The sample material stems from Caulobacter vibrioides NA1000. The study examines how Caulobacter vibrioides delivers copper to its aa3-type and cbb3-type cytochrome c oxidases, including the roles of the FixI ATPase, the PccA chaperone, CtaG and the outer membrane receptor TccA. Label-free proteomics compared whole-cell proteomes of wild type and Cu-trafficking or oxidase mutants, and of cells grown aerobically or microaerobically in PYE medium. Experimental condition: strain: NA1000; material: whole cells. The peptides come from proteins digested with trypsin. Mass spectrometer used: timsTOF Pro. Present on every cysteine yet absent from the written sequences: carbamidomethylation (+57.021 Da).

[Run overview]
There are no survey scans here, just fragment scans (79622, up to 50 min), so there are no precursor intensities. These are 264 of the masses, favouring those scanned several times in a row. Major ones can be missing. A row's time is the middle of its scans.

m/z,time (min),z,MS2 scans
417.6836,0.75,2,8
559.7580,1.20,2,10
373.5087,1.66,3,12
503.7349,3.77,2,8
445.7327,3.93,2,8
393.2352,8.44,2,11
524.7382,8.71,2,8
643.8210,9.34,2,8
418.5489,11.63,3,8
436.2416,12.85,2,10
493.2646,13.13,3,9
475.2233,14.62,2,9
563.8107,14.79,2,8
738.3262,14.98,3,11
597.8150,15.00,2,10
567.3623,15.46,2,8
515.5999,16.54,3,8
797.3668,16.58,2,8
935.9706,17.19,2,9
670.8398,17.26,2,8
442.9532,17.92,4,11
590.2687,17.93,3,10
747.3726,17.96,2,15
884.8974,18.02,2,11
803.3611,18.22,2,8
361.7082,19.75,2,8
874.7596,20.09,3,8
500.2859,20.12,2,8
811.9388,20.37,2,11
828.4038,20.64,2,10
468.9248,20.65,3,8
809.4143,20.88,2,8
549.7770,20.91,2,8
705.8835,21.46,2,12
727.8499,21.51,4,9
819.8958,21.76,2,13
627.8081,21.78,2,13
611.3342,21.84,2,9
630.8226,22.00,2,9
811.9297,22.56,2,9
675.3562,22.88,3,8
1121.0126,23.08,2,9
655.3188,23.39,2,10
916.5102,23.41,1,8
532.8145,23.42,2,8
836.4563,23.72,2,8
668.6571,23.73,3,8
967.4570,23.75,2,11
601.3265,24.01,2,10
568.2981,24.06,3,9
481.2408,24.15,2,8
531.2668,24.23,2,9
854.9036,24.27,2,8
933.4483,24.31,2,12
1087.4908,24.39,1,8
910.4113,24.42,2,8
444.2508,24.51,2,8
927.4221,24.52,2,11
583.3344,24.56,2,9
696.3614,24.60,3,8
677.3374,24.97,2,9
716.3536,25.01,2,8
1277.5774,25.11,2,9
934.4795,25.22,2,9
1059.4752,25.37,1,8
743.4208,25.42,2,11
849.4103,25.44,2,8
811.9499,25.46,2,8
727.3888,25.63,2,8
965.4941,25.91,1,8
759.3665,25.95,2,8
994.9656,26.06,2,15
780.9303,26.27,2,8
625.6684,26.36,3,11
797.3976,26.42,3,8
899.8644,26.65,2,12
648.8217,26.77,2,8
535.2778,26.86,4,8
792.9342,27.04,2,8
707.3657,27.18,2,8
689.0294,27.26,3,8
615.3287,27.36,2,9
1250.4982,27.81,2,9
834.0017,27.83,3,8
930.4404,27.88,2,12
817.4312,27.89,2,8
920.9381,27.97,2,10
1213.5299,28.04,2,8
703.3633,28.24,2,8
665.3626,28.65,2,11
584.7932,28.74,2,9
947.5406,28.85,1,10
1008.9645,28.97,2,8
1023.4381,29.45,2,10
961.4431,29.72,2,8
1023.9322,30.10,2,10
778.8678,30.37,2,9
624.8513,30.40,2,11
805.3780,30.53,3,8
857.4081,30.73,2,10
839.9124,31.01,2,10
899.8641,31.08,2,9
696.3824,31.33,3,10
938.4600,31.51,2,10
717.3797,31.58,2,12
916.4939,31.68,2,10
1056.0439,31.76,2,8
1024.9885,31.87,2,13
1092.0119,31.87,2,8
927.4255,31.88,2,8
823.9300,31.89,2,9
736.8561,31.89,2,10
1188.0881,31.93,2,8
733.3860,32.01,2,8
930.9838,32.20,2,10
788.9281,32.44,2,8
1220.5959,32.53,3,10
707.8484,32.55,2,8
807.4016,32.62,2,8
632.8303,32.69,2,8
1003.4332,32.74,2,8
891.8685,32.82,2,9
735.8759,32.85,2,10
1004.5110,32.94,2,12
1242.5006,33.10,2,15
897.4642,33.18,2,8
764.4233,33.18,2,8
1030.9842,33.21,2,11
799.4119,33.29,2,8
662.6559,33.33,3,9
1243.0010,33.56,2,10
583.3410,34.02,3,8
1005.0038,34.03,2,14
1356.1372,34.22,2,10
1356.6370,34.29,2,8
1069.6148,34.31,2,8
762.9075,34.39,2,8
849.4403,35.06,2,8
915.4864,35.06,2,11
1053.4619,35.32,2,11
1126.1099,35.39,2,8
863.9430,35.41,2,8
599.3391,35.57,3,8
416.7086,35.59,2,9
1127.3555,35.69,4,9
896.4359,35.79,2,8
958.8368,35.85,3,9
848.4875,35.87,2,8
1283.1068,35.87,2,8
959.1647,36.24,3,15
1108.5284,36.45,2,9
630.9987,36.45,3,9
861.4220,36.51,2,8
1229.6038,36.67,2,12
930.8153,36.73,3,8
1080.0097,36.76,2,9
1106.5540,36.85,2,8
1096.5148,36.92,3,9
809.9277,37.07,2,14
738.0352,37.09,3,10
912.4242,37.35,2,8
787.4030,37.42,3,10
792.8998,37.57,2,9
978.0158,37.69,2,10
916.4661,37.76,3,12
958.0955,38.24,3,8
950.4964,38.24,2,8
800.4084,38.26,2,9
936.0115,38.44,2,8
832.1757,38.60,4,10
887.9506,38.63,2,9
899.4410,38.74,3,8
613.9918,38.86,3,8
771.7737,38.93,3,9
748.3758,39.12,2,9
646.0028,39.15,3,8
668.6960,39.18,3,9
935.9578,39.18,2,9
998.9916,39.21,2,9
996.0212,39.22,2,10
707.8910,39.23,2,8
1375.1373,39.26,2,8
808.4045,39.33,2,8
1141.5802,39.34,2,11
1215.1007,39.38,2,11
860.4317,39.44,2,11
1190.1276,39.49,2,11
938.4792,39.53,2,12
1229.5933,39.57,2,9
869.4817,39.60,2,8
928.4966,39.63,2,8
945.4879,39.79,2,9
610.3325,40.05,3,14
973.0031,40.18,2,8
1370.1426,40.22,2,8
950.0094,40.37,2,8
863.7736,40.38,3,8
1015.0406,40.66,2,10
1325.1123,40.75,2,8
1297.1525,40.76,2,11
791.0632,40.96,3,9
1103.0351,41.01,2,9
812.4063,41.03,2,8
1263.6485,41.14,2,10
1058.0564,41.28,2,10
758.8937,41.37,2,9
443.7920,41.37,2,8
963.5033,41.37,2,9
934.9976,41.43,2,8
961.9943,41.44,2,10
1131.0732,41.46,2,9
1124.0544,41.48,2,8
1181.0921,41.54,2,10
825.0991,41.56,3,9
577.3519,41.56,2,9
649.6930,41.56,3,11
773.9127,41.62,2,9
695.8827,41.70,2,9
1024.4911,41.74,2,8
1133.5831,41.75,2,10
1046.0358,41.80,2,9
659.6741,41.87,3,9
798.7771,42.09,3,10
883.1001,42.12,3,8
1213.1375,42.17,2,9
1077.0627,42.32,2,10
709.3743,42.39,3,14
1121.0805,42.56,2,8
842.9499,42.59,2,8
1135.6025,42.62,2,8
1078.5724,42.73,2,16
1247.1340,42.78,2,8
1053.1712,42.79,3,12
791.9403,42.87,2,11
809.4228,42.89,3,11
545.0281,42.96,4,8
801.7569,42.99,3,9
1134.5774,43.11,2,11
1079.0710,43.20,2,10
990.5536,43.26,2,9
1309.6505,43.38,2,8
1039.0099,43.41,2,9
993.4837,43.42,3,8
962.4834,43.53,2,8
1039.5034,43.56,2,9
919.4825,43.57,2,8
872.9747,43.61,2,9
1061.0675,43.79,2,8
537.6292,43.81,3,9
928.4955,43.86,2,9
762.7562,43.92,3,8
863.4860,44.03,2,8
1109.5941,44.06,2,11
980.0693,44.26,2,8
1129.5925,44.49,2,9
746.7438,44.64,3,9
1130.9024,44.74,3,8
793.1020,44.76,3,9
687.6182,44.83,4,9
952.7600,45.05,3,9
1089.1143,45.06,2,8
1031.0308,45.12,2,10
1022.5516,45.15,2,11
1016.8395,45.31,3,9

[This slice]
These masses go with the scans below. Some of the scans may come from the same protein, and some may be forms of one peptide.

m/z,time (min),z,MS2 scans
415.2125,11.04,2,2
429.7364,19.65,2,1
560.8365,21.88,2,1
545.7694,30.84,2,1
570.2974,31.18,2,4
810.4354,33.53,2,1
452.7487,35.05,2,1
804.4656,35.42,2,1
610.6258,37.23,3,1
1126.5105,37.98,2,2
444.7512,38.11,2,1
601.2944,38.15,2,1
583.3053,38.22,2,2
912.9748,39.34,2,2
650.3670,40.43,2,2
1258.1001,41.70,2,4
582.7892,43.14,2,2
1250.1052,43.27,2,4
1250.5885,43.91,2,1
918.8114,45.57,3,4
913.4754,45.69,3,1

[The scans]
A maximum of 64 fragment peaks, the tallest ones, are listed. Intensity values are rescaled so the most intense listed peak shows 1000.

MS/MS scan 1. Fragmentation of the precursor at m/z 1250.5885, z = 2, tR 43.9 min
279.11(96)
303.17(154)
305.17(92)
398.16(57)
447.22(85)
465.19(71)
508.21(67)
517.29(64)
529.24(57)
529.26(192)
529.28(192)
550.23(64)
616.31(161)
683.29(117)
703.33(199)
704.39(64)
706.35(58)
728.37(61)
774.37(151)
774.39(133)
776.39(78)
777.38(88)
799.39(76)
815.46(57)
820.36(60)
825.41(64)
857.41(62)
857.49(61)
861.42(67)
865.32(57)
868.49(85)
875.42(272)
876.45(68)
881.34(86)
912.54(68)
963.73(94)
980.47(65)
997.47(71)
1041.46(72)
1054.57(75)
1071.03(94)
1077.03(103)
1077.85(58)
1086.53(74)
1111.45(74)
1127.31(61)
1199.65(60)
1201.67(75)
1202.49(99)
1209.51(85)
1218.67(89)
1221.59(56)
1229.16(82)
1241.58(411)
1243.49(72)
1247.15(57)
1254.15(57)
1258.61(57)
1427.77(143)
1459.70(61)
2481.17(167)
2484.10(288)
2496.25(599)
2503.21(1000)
Suggested sequence: MFAQ(+0.98)GFNEFQTPILTASSPEGAR - 45%; alternatively MFAQGFN(+0.98)EFQTPILTASSPEGAR - 35%; alternatively MFAQGFNEFQTPILTASSPEGAR selected as M+1 - 5%; alternatively another sequence or form - 15%
Source protein: Aspartate--tRNA(Asp/Asn) ligase (aspS, Q9A734)
Annotated peaks, taking the likeliest candidate: b(2) = 279.11; y(3) = 303.17; y(5) = 529.28; y(6) = 616.31; b(6) = 683.29; y(7) = 703.33; y(8) = 774.37; y(9)-H2O = 857.41; y(9) = 875.42; precursor-H2O²⁺ = 1241.58; y(14) = 1427.77

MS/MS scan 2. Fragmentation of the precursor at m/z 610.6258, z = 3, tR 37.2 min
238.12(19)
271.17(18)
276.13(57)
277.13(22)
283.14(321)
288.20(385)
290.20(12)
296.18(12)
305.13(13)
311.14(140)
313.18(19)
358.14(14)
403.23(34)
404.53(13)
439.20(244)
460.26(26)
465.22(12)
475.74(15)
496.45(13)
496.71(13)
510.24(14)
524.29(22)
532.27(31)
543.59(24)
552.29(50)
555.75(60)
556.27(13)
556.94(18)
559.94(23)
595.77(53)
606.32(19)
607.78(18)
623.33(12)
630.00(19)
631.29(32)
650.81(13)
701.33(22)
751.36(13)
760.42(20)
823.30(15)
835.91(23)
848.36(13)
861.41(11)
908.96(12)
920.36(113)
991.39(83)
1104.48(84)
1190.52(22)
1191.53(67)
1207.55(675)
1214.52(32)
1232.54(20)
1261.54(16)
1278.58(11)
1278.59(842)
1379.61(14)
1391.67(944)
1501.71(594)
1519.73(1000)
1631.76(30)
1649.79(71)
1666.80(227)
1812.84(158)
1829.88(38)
Suggested sequence: YFQIAPCFRDEDLR - 99%
Source protein: Aspartate--tRNA(Asp/Asn) ligase (aspS, Q9A734)
Annotated peaks: y(2)-NH3 = 271.17; FQ internal = 276.13; a(2) = 283.14; y(2) = 288.20; b(2) = 311.14; y(3) = 403.23; b(3) = 439.20; FQIA internal = 460.26; y(7)²⁺ = 475.74; a(4) = 524.29; y(4) = 532.27; b(4) = 552.29; y(8)²⁺ = 555.75; y(9)-NH3²⁺ = 595.77; b(5) = 623.33; y(10)-NH3²⁺ = 631.29; y(12)-H2O²⁺ = 751.36; y(9)-NH3 = 1190.52; y(9) = 1207.55; y(10) = 1278.59; y(11) = 1391.67; y(12)-H2O = 1501.71; y(12) = 1519.73; y(13)-NH3 = 1649.79; y(13) = 1666.80

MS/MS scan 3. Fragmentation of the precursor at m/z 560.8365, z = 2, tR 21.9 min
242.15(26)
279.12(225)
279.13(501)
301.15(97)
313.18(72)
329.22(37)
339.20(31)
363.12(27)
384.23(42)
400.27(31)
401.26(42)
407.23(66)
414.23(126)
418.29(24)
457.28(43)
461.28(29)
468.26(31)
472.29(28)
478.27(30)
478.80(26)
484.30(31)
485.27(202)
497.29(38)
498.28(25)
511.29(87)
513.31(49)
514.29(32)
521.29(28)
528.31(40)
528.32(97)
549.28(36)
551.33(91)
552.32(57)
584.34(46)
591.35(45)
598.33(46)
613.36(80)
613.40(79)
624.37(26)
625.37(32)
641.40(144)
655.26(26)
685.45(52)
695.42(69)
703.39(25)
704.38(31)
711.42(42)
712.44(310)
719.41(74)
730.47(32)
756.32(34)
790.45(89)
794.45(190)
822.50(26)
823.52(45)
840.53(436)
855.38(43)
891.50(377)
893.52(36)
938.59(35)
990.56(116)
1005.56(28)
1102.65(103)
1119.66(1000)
Suggested sequence: none found

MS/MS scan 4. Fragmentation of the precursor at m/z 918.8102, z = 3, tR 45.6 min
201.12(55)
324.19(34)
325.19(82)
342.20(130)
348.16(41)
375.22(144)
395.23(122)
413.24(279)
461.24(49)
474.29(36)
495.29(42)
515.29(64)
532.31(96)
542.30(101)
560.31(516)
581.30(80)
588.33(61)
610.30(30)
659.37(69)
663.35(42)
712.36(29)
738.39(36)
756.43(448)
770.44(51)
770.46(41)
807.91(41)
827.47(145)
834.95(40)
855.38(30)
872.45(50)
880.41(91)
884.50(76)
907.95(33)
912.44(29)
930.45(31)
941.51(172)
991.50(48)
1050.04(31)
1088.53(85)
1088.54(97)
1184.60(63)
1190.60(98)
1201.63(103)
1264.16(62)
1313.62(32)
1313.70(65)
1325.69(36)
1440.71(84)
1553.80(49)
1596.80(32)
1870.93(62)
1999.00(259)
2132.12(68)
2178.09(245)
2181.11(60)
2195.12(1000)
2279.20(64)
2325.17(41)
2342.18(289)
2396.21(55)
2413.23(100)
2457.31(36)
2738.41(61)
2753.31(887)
Suggested sequence: EVIAFPLNQQGQDLLM(+15.99)NAPANVLDK - 99%
Source protein: Aspartate--tRNA(Asp/Asn) ligase (aspS, Q9A734)
Annotated peaks: a(2) = 201.12; b(3)-H2O = 324.19; b(3) = 342.20; y(3) = 375.22; b(4)-H2O = 395.23; b(4) = 413.24; y(4) = 474.29; PANVL internal = 495.29; a(5) = 532.31; b(5)-H2O = 542.30; b(5) = 560.31; y(5) = 588.33; y(6) = 659.37; y(7) = 756.43; b(7) = 770.44; y(15)²⁺ = 807.91; y(8) = 827.47; b(8) = 884.50; y(9) = 941.51; y(10) = 1088.54; y(11)-NH3 = 1184.60; y(11) = 1201.63; b(12) = 1325.69; b(13) = 1440.71; b(14) = 1553.80; y(15)-H2O = 1596.80; y(17) = 1870.93; b(18) = 1999.00; y(20)-NH3 = 2178.09; y(20) = 2195.12; y(21)-NH3 = 2325.17; y(21) = 2342.18; y(22)-NH3 = 2396.21; y(22) = 2413.23

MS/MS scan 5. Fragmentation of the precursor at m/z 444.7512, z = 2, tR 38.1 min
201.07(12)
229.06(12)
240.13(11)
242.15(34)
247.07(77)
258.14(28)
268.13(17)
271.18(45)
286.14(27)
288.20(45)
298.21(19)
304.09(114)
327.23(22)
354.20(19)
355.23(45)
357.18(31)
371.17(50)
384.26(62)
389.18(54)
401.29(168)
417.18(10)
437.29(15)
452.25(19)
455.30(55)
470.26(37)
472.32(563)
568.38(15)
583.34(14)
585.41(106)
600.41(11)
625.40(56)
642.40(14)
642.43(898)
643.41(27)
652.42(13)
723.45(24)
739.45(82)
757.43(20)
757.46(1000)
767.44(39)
Suggested sequence: MDGLALLR - 99%
Source protein: Chemotaxis receiver domain protein cheYII (CCNA_00446, A0A0H3C4P3)
Annotated peaks: b(2)-H2O = 229.06; GLA internal = 242.15; b(2) = 247.07; y(2)-NH3 = 271.18; DGL internal = 286.14; y(2) = 288.20; LAL internal = 298.21; b(3) = 304.09; GLAL internal = 355.23; DGLA internal = 357.18; y(3)-NH3 = 384.26; a(4) = 389.18; y(3) = 401.29; b(4) = 417.18; y(4)-NH3 = 455.30; y(4) = 472.32; y(5)-NH3 = 568.38; y(5) = 585.41; y(6)-NH3 = 625.40; y(6) = 642.43; y(7)-H2O = 739.45; y(7) = 757.46

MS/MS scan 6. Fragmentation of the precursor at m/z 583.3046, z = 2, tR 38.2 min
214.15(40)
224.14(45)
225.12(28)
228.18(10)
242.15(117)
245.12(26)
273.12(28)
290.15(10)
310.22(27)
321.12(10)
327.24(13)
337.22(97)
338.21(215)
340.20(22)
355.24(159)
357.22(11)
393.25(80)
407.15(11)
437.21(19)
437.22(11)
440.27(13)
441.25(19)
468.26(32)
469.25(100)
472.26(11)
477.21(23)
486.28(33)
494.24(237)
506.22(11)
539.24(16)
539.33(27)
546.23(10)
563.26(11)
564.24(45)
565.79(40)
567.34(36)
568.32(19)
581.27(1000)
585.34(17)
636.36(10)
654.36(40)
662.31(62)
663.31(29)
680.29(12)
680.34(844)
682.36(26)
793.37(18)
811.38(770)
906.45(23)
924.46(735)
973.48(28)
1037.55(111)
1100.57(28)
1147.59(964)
Suggested sequence: QLLMVSGFDR - 99%
Source protein: Aspartate--tRNA(Asp/Asn) ligase (aspS, Q9A734)
Annotated peaks: a(2) = 214.15; b(2)-H2O = 224.14; b(2)-NH3 = 225.12; b(2) = 242.15; y(2)-NH3 = 273.12; y(2) = 290.15; a(3) = 327.24; b(3)-H2O = 337.22; b(3)-NH3 = 338.21; b(3) = 355.24; y(3) = 437.21; b(4)-H2O = 468.26; b(4)-NH3 = 469.25; y(4)-NH3 = 477.21; b(4) = 486.28; y(4) = 494.24; y(5)-H2O = 563.26; y(5)-NH3 = 564.24; b(5)-H2O = 567.34; b(5)-NH3 = 568.32; y(5) = 581.27; b(5) = 585.34; b(6)-H2O = 654.36; y(6)-NH3 = 663.31; y(6) = 680.34; y(7)-H2O = 793.37; y(7) = 811.38; y(8)-H2O = 906.45; y(8) = 924.46; b(9)-H2O = 973.48; y(9) = 1037.55

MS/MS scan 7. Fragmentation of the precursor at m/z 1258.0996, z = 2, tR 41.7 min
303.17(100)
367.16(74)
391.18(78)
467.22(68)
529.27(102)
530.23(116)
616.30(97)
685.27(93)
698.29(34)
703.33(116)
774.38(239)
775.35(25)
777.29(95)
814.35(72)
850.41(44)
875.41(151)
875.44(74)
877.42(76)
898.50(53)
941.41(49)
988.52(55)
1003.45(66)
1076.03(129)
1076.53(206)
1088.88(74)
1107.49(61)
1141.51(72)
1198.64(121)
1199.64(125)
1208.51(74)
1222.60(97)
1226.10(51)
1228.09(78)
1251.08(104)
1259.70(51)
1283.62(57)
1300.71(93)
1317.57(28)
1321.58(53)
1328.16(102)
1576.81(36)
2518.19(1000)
Suggested sequence: M(+15.99)FAQGFNEFQTPILTASSPEGAR - 90%
Source protein: Aspartate--tRNA(Asp/Asn) ligase (aspS, Q9A734)
Annotated peaks: y(3) = 303.17; y(5) = 529.27; y(6) = 616.30; b(6) = 698.29; y(7) = 703.33; y(8) = 774.38; y(9) = 875.41; y(10) = 988.52; y(12) = 1198.64; y(12) iso1 = 1199.64; precursor-CH4SO²⁺ = 1226.10; b(11) = 1317.57

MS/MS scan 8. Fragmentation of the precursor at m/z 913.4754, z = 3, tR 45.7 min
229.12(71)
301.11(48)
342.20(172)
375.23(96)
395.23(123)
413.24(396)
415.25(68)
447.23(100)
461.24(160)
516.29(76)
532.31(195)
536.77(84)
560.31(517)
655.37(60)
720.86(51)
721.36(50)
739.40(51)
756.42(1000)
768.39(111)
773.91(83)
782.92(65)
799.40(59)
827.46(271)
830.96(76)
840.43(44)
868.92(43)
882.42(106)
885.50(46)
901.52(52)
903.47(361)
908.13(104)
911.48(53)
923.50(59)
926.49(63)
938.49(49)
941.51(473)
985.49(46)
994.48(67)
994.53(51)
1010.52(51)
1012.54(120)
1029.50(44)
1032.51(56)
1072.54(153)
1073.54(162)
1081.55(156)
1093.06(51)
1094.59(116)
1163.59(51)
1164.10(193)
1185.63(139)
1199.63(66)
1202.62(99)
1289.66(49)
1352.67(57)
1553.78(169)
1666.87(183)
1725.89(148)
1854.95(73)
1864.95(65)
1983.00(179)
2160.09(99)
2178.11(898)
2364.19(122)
Against scan 4, the neutral mass is about 16.00 Da lighter. The peaks in common include that scan's b(3), b(4), b(5), b(14), y(3), y(7), y(8) and y(9). Moved by the same mass: scan 4's b(18) to 1983.00, y(10) to 1072.54, y(11) to 1185.63, y(17) to 1854.95.
Suggested sequence: EVIAFPLNQQGQDLLMNAPANVLDK - 99%
Source protein: Aspartate--tRNA(Asp/Asn) ligase (aspS, Q9A734)
Annotated peaks: b(2) = 229.12; b(3) = 342.20; y(3) = 375.23; b(4)-H2O = 395.23; b(4) = 413.24; a(5) = 532.31; y(10)²⁺ = 536.77; b(5) = 560.31; y(7)-NH3 = 739.40; y(7) = 756.42; y(8) = 827.46; y(9)-H2O = 923.50; y(9) = 941.51; b(9)-H2O = 994.53; b(9) = 1012.54; y(19)-H2O²⁺ = 1032.51; y(10) = 1072.54; y(20)-NH3²⁺ = 1081.55; y(21)²⁺ = 1163.59; y(11) = 1185.63; b(14) = 1553.78; b(15) = 1666.87; y(17) = 1854.95; b(18) = 1983.00; b(22) = 2364.19

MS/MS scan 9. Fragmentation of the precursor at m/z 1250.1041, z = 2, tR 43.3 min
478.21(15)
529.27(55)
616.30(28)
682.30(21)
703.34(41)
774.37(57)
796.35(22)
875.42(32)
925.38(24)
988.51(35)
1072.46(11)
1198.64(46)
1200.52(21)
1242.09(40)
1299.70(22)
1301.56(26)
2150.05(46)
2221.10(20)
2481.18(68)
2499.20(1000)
Against scan 7, the neutral mass is about 15.99 Da lighter. Shared peaks include that scan's y(5), y(6), y(7), y(8), y(9), y(10) and y(12). Shifted by that mass: that scan's b(6) to 682.30, b(11) to 1301.56.
Suggested sequence: MFAQGFNEFQTPILTASSPEGAR - 99%
Source protein: Aspartate--tRNA(Asp/Asn) ligase (aspS, Q9A734)
Annotated peaks: b(4) = 478.21; y(5) = 529.27; y(6) = 616.30; b(6) = 682.30; y(7) = 703.34; y(8) = 774.37; b(7) = 796.35; y(9) = 875.42; b(8) = 925.38; y(10) = 988.51; b(9) = 1072.46; y(12) = 1198.64; b(10) = 1200.52; y(13) = 1299.70; b(11) = 1301.56; y(20) = 2150.05; y(21) = 2221.10; precursor = 2499.20

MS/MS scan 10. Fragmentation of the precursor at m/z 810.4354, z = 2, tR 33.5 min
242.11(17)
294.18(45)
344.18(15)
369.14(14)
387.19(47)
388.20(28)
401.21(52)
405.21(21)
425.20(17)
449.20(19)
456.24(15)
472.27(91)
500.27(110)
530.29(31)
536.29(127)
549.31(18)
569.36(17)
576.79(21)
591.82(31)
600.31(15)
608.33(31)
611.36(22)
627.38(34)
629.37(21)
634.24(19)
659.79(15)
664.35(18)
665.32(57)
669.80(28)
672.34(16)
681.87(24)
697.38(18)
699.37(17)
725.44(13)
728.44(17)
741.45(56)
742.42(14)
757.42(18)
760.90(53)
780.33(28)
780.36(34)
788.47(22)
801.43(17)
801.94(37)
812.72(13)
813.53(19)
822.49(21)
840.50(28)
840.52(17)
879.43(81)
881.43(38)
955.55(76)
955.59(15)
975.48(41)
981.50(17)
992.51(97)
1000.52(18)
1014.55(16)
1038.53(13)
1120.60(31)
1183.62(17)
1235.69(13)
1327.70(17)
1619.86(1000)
Suggested sequence: VGTELKLVDENQFK - 99%
Source protein: Aspartate--tRNA(Asp/Asn) ligase (aspS, Q9A734)
Annotated peaks: y(2) = 294.18; TEL internal = 344.18; b(4) = 387.19; y(3)-NH3 = 405.21; b(5) = 500.27; y(4) = 536.29; y(5) = 665.32; y(11)²⁺ = 681.87; b(7) = 741.45; y(13)²⁺ = 760.90; y(6) = 780.36; precursor-H2O²⁺ = 801.43; precursor-NH3²⁺ = 801.94; b(8) = 840.52; y(7) = 879.43; b(9) = 955.55; y(8)-NH3 = 975.48; y(8) = 992.51; y(9) = 1120.60; precursor = 1619.86

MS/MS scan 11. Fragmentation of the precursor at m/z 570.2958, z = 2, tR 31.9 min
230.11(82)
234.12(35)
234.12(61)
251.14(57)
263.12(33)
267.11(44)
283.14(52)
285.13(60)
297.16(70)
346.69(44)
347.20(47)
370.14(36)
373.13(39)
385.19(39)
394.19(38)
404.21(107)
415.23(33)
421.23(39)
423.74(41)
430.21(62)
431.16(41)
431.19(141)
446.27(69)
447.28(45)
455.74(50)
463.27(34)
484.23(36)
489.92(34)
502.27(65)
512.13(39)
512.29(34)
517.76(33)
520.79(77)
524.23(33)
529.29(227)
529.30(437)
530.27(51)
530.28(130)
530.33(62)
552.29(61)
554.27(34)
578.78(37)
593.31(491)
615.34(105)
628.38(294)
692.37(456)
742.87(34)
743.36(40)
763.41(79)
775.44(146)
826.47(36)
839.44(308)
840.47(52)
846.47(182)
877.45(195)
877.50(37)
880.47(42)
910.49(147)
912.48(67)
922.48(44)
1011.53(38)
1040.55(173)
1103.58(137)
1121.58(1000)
Suggested sequence: QTAFVM(+15.99)LTGR - 99%
Source protein: Chemotaxis receiver domain protein cheYII (CCNA_00446, A0A0H3C4P3)
Annotated peaks: b(2) = 230.11; b(3)-H2O = 283.14; y(5)²⁺ = 297.16; y(6)²⁺ = 346.69; y(8)-CH4SO²⁺ = 423.74; b(4)-H2O = 430.21; b(4)-NH3 = 431.19; y(4) = 446.27; y(8)²⁺ = 455.74; y(5)-CH4SO = 529.30; b(5)-NH3 = 530.27; y(5) = 593.31; y(6) = 692.37; y(7)-CH4SO = 775.44; y(7) = 839.44; y(8) = 910.49; y(9) = 1011.53

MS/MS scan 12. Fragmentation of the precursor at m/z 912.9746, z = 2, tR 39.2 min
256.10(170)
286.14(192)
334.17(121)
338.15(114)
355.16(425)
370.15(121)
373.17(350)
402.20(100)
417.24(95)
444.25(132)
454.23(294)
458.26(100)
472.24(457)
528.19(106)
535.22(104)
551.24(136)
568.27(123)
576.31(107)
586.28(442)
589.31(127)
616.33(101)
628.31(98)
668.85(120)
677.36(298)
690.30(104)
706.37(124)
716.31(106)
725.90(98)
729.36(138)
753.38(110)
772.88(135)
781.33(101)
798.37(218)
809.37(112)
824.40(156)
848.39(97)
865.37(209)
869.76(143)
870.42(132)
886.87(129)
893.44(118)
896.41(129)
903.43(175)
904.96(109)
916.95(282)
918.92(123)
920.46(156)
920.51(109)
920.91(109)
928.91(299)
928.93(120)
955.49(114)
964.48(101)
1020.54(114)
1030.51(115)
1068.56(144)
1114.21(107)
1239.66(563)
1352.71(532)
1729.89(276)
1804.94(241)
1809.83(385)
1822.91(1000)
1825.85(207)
Suggested sequence: DASVVNPN(+0.98)LPTGEIEIR - 80%; alternatively another sequence or form - 20%
Source protein: Aspartate--tRNA(Asp/Asn) ligase (aspS, Q9A734), if the peptide is right
Annotated peaks: b(3)-H2O = 256.10; b(4)-H2O = 355.16; b(4) = 373.17; y(3) = 417.24; b(5)-H2O = 454.23; b(5) = 472.24; b(6)-H2O = 568.27; b(6) = 586.28; y(12)²⁺ = 677.36; b(8)-NH3 = 781.33; b(8) = 798.37; b(9)-H2O = 893.44; y(11) = 1239.66

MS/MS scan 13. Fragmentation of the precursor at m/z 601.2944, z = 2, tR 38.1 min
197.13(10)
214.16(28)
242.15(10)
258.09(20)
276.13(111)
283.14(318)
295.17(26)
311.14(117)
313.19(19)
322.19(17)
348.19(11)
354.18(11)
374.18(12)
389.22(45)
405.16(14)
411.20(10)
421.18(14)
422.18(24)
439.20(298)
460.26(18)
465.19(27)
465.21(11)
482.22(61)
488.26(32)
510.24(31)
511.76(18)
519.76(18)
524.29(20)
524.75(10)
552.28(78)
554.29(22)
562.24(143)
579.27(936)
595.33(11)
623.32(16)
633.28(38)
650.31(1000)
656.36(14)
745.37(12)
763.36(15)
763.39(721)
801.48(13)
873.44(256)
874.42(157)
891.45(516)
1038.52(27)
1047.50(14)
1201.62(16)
Relative to scan 2, this peptide measures about 628.28 Da lighter. The peaks in common include that scan's b(2), b(3), b(4) and b(5). Shifted by that mass: scan 2's y(9) to 579.27 (y(4) here), y(10) to 650.31 (y(5) here), y(11) to 763.39 (y(6) here), y(12) to 891.45 (y(7) here), y(13) to 1038.52 (y(8) here).
Suggested sequence: YFQIAPCFR - 99%
Source protein: Aspartate--tRNA(Asp/Asn) ligase (aspS, Q9A734)
Annotated peaks: QI-CO internal = 214.16; QI internal = 242.15; PC internal = 258.09; FQ internal = 276.13; a(2) = 283.14; b(2) = 311.14; QIA internal = 313.19; y(2) = 322.19; FQI internal = 389.22; PCF internal = 405.16; a(3) = 411.20; b(3)-H2O = 421.18; b(3) = 439.20; FQIA internal = 460.26; y(3)-NH3 = 465.19; y(3) = 482.22; y(8)²⁺ = 519.76; a(4) = 524.29; b(4) = 552.28; y(4)-NH3 = 562.24; y(4) = 579.27; a(5) = 595.33; b(5) = 623.32; y(5)-NH3 = 633.28; y(5) = 650.31; y(6) = 763.39; y(7)-NH3 = 874.42; y(7) = 891.45; y(8) = 1038.52

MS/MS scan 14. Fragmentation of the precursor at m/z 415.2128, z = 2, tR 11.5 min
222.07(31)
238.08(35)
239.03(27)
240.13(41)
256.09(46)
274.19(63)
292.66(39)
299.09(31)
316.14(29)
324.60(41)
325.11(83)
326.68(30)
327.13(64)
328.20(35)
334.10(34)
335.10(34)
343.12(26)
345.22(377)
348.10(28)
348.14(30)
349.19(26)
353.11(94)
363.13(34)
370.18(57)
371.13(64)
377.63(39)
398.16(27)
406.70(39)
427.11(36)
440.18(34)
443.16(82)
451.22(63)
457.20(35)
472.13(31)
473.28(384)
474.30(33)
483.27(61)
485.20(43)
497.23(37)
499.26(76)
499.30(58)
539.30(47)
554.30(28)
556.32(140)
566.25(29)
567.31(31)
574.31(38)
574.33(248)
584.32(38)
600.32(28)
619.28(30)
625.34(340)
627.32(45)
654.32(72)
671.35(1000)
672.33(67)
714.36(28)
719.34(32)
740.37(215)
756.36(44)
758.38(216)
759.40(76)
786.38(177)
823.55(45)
Suggested sequence: ASD(-18.01)TGAAVR - 55%; alternatively ASDT(-18.01)GAAVR - 30%
The fragments leave the site open.
Source protein: Aspartate--tRNA(Asp/Asn) ligase (aspS, Q9A734)
Annotated peaks, taking the likeliest candidate: b(3) = 256.09; y(2) = 274.19; D(-18.01)TGA internal = 327.13; y(3)-NH3 = 328.20; y(3) = 345.22; precursor-NH3²⁺ = 406.70; a(6) = 457.20; y(5) = 473.28; b(6) = 485.20; y(6)-H2O = 556.32; y(6) = 574.33; y(7)-NH3 = 654.32; y(7) = 671.35; y(8)-H2O = 740.37; y(8) = 758.38

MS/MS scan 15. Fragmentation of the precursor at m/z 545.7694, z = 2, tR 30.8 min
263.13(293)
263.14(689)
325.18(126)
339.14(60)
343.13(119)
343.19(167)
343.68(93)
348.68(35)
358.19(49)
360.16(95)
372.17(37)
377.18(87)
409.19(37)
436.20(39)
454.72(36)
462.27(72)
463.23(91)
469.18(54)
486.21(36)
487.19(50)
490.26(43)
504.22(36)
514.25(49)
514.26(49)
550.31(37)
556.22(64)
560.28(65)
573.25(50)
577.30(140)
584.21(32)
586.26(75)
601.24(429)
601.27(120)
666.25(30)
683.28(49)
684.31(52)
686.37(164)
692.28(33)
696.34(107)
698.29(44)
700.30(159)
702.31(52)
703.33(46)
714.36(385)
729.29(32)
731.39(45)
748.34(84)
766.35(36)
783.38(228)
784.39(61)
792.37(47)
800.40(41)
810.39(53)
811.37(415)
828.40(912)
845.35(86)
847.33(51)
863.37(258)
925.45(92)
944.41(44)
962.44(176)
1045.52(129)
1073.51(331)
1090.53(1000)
Suggested sequence: KVDFSHNPF - 99%
Source protein: Aspartate--tRNA(Asp/Asn) ligase (aspS, Q9A734)
Annotated peaks: y(2) = 263.14; b(3)-H2O = 325.18; SHN internal = 339.14; b(6)-H2O²⁺ = 348.68; y(3)-NH3 = 360.16; FSH internal = 372.17; y(3) = 377.18; b(8)-NH3²⁺ = 454.72; a(4) = 462.27; b(8)²⁺ = 463.23; FSHN internal = 486.21; DFSH internal = 487.19; b(4) = 490.26; y(4) = 514.25; b(5)-NH3 = 560.28; b(5) = 577.30; y(5) = 601.27; a(6) = 686.37; b(6)-H2O = 696.34; b(6) = 714.36; y(6) = 748.34; a(7) = 800.40; b(7)-H2O = 810.39; b(7)-NH3 = 811.37; b(7) = 828.40; y(7)-H2O = 845.35; y(7) = 863.37; b(8) = 925.45; y(8)-H2O = 944.41; y(8) = 962.44; precursor = 1090.53

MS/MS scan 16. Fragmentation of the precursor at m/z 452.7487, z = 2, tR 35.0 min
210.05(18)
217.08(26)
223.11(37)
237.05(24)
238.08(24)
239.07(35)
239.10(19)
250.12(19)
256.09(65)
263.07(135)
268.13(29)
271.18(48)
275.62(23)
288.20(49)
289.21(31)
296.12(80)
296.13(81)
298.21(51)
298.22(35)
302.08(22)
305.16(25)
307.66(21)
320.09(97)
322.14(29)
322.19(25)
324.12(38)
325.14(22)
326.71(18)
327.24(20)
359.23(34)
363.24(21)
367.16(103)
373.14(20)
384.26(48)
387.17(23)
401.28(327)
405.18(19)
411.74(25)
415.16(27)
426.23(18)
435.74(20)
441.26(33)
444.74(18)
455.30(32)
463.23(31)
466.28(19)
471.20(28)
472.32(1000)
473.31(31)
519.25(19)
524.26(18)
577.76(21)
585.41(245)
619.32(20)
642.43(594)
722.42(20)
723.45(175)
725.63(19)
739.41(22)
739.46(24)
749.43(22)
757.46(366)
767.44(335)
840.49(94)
Against scan 5, this peptide measures about 16.00 Da heavier. Shared peaks include scan 5's y(3), y(4), y(5), y(6) and y(7). Moved by the same mass: scan 5's b(2) to 263.07, b(3) to 320.09.
Suggested sequence: M(+15.99)DGLALLR - 99%
Source protein: Chemotaxis receiver domain protein cheYII (CCNA_00446, A0A0H3C4P3)
Annotated peaks: b(3)-CH4SO = 256.09; b(2) = 263.07; y(2)-NH3 = 271.18; b(3)-H2O = 302.08; b(3) = 320.09; y(3)-NH3 = 384.26; y(3) = 401.28; b(4)-H2O = 415.16; y(4)-NH3 = 455.30; y(4) = 472.32; y(5) = 585.41; y(6) = 642.43; y(7) = 757.46

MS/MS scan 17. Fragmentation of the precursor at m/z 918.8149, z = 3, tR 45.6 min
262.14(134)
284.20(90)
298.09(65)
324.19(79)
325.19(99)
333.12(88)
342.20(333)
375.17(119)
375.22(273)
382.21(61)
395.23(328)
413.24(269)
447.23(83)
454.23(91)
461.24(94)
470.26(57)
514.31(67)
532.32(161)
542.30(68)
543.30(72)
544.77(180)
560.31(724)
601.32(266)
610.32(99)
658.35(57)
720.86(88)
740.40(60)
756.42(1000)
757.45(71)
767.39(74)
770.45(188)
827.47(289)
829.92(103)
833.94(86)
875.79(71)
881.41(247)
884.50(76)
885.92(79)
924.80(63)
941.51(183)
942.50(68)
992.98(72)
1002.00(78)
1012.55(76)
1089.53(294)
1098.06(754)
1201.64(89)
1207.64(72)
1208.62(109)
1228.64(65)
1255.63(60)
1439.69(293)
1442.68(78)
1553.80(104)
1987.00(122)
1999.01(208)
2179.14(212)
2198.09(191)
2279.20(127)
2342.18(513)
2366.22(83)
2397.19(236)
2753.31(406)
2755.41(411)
The same precursor as scan 4 and at about the same time. Recurring here: scan 4's b(14), b(18), y(3), y(7), y(8), y(9), y(11) and y(21).
Suggested sequence: EVIAFPLNQQGQDLLM(+15.99)NAPANVLDK - 99%
Source protein: Aspartate--tRNA(Asp/Asn) ligase (aspS, Q9A734)
Annotated peaks: y(2) = 262.14; VIA internal = 284.20; b(3)-H2O = 324.19; PLN internal = 325.19; b(3) = 342.20; y(3) = 375.22; PANV internal = 382.21; b(4)-H2O = 395.23; b(4) = 413.24; QDLL internal = 470.26; b(5)-H2O = 542.30; y(10)²⁺ = 544.77; b(5) = 560.31; y(11)²⁺ = 601.32; PANVLD internal = 610.32; y(7) = 756.42; b(7) = 770.45; y(8) = 827.47; y(24)³⁺ = 875.79; b(8) = 884.50; y(9) = 941.51; y(18)²⁺ = 992.98; b(9) = 1012.55; y(20)-NH3²⁺ = 1089.53; y(20)²⁺ = 1098.06; y(11) = 1201.64; b(14) = 1553.80; b(18) = 1999.01; y(21) = 2342.18

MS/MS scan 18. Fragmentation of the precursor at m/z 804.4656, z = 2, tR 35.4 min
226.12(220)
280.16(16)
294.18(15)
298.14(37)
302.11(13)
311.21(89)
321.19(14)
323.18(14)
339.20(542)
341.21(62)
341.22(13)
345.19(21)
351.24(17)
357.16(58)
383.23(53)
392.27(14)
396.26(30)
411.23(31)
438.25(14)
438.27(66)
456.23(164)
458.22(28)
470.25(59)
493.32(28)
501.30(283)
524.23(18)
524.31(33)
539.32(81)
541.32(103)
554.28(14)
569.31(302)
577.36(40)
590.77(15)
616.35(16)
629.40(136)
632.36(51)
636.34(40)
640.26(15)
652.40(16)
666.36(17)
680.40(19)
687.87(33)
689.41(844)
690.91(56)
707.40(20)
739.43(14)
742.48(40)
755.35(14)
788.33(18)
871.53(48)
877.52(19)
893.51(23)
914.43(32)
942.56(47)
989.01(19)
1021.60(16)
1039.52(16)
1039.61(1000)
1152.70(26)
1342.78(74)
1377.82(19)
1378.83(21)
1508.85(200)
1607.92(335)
Suggested sequence: VMPQIPAELKPAVSK - 99%
Source protein: Conserved membrane spanning protein (CCNA_02067, A0A0H3C841)
Annotated peaks: PQ internal = 226.12; PAE internal = 298.14; PQI internal = 339.20; MPQ internal = 357.16; IPAE internal = 411.23; b(4) = 456.23; MPQI internal = 470.25; y(5) = 501.30; PAELK internal = 539.32; a(5) = 541.32; b(5) = 569.31; y(6) = 629.40; y(12)-NH3²⁺ = 632.36; PQIPAE internal = 636.34; b(6) = 666.36; y(13)-H2O²⁺ = 680.40; y(13)²⁺ = 689.41; y(7) = 742.48; y(8) = 871.53; y(9) = 942.56; y(10)-H2O = 1021.60; y(10) = 1039.61; y(11) = 1152.70; y(13) = 1377.82; y(13) iso1 = 1378.83; y(14) = 1508.85; precursor = 1607.92

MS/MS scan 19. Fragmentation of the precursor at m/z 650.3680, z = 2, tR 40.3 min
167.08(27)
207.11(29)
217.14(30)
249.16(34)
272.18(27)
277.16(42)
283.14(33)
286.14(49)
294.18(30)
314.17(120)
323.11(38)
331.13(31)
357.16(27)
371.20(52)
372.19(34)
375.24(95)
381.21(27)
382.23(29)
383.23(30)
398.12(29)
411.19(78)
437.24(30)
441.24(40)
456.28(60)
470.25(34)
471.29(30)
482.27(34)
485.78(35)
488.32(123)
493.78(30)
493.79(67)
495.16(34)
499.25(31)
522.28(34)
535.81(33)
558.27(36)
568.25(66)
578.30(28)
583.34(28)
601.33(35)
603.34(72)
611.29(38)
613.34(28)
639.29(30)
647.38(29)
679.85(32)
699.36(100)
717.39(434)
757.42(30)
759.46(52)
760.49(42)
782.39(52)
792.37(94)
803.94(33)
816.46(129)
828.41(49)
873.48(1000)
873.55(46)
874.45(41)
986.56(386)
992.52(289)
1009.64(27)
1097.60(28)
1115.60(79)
Suggested sequence: ALEIGVNDILSR - 90%
Source protein: Response regulator PleD (pleD, B8GZM2)
Annotated peaks: b(3) = 314.17; y(3) = 375.24; y(8)²⁺ = 437.24; y(4)-NH3 = 471.29; y(4) = 488.32; y(9)²⁺ = 493.78; b(6) = 583.34; y(5) = 603.34; y(6) = 717.39; y(7) = 816.46; y(8) = 873.48; y(9) = 986.56; y(10)-H2O = 1097.60; y(10) = 1115.60

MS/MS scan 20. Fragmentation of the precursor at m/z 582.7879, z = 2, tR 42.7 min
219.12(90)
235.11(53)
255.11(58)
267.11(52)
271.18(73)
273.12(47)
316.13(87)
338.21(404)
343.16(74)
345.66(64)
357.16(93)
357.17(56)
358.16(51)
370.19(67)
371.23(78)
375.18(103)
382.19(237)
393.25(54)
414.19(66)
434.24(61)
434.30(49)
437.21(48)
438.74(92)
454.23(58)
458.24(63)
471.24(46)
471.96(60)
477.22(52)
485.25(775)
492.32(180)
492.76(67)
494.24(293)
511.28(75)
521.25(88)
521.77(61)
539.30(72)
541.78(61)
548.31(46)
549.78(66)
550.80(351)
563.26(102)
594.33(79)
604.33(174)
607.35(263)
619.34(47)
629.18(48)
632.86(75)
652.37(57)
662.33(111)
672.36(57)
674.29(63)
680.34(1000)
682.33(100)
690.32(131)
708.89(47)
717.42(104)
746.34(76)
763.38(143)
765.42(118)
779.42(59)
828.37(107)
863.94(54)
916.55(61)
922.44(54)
Compared with scan 6, the neutral mass is about 1.03 Da lighter. Shared peaks include scan 6's y(3), y(4) and y(6). Shifted by that mass: scan 6's b(4) to 485.25.
Suggested sequence: (-17.03)-QLLM(+15.99)VSGFDR - 90%
Source protein: Aspartate--tRNA(Asp/Asn) ligase (aspS, Q9A734)
Annotated peaks: y(2)-NH3 = 273.12; b(3) = 338.21; y(7)-CH4SO²⁺ = 382.19; y(7)²⁺ = 414.19; y(3) = 437.21; y(4)-NH3 = 477.22; b(4) = 485.25; y(4) = 494.24; precursor-CH4SO²⁺ = 550.80; y(5)-H2O = 563.26; b(6)-CH4SO = 607.35; y(6)-H2O = 662.33; y(6) = 680.34; y(7)-CH4SO = 763.38; y(8)-H2O = 922.44

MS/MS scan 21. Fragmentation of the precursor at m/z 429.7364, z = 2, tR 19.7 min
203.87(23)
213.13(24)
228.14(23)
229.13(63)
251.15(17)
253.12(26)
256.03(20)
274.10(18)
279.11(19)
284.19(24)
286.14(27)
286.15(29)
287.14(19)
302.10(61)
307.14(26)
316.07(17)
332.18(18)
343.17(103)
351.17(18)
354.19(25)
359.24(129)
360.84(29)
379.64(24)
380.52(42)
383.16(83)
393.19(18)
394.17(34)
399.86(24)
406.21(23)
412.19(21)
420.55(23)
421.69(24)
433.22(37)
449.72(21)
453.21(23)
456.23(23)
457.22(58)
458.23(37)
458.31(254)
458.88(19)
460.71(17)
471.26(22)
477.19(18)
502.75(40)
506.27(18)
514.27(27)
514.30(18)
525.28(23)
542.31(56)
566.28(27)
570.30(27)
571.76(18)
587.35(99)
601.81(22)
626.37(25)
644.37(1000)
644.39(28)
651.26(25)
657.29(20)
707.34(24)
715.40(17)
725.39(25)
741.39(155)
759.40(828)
Suggested sequence: VDGEVIAR - 99%
Source protein: Aspartate--tRNA(Asp/Asn) ligase (aspS, Q9A734)
Annotated peaks: y(2)-H2O = 228.14; y(2)-NH3 = 229.13; VIA internal = 284.19; DGE internal = 302.10; y(3) = 359.24; b(4)-H2O = 383.16; y(4) = 458.31; y(5) = 587.35; y(6) = 644.37; y(7)-H2O = 741.39; y(7) = 759.40

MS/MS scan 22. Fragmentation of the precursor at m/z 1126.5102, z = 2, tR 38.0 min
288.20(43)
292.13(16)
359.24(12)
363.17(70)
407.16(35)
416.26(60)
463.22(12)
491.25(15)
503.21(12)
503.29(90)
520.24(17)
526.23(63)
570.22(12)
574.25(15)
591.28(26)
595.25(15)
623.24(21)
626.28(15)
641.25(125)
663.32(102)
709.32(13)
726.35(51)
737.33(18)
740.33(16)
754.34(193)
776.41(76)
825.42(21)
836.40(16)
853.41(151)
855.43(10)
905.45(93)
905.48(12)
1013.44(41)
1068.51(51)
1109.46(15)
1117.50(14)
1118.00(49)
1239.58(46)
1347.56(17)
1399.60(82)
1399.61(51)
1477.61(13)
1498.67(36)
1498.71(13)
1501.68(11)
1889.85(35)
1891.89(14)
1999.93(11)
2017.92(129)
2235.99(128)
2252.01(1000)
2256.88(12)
Suggested sequence: AYQYDIVCNGYELCSGAIR - 99%
Source protein: Aspartate--tRNA(Asp/Asn) ligase (aspS, Q9A734)
Annotated peaks: y(2) = 288.20; y(3) = 359.24; b(3) = 363.17; QYD internal = 407.16; y(4) = 416.26; GYEL internal = 463.22; YDIV internal = 491.25; y(5) = 503.29; QYDI internal = 520.24; b(4) = 526.23; YQYD internal = 570.22; b(5)-H2O = 623.24; b(5) = 641.25; y(6) = 663.32; a(6) = 726.35; b(6) = 754.34; y(7) = 776.41; a(7) = 825.42; b(7)-NH3 = 836.40; b(7) = 853.41; y(8) = 905.45; b(8) = 1013.44; y(9) = 1068.51; b(9)-H2O = 1109.46; precursor-H2O²⁺ = 1117.50; precursor-NH3²⁺ = 1118.00; y(11) = 1239.58; b(11) = 1347.56; y(12) = 1399.61; y(13) = 1498.67; y(16) = 1889.85; y(17)-H2O = 1999.93; y(17) = 2017.92; precursor = 2252.01

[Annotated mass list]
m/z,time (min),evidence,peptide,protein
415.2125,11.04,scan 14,ASD(-18.01)TGAAVR (site uncertain),aspS
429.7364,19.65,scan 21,VDGEVIAR,aspS
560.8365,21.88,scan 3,unknown,-
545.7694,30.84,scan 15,KVDFSHNPF,aspS
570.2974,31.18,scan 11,QTAFVM(+15.99)LTGR,Chemotaxis receiver domain protein cheYII (A0A0H3C4P3)
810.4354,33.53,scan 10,VGTELKLVDENQFK,aspS
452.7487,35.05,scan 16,M(+15.99)DGLALLR,Chemotaxis receiver domain protein cheYII (A0A0H3C4P3)
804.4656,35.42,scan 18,VMPQIPAELKPAVSK,Conserved membrane spanning protein (A0A0H3C841)
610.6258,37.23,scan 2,YFQIAPCFRDEDLR,aspS
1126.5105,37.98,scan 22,AYQYDIVCNGYELCSGAIR,aspS
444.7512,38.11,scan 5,MDGLALLR,Chemotaxis receiver domain protein cheYII (A0A0H3C4P3)
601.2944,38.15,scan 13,YFQIAPCFR,aspS
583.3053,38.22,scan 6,QLLMVSGFDR,aspS
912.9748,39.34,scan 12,DASVVNPN(+0.98)LPTGEIEIR (uncertain),"aspS, if the peptide is right"
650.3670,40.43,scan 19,ALEIGVNDILSR,pleD
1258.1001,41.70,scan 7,M(+15.99)FAQGFNEFQTPILTASSPEGAR,aspS
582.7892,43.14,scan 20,(-17.03)-QLLM(+15.99)VSGFDR,aspS
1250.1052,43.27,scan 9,MFAQGFNEFQTPILTASSPEGAR,aspS
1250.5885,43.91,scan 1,MFAQ(+0.98)GFNEFQTPILTASSPEGAR (modification uncertain),aspS
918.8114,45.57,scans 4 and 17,EVIAFPLNQQGQDLLM(+15.99)NAPANVLDK,aspS
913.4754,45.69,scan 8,EVIAFPLNQQGQDLLMNAPANVLDK,aspS

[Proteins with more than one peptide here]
- Scans 1, 2, 4, 6, 7, 8, 9, 10, 13, 14, 15, 17, 20, 21 and 22: 10 peptides of Aspartate--tRNA(Asp/Asn) ligase (aspS, Q9A734). These scans cover residues 14-22, 73-80, 156-178, 203-226, 432-445, 463-471, 491-509 and 570-594 of its 609 residues. Scan 12 may belong here too.
- Scans 5, 11 and 16: 2 peptides of Chemotaxis receiver domain protein cheYII (CCNA_00446, A0A0H3C4P3). These scans cover residues 64-71 and 81-90 of its 129 residues.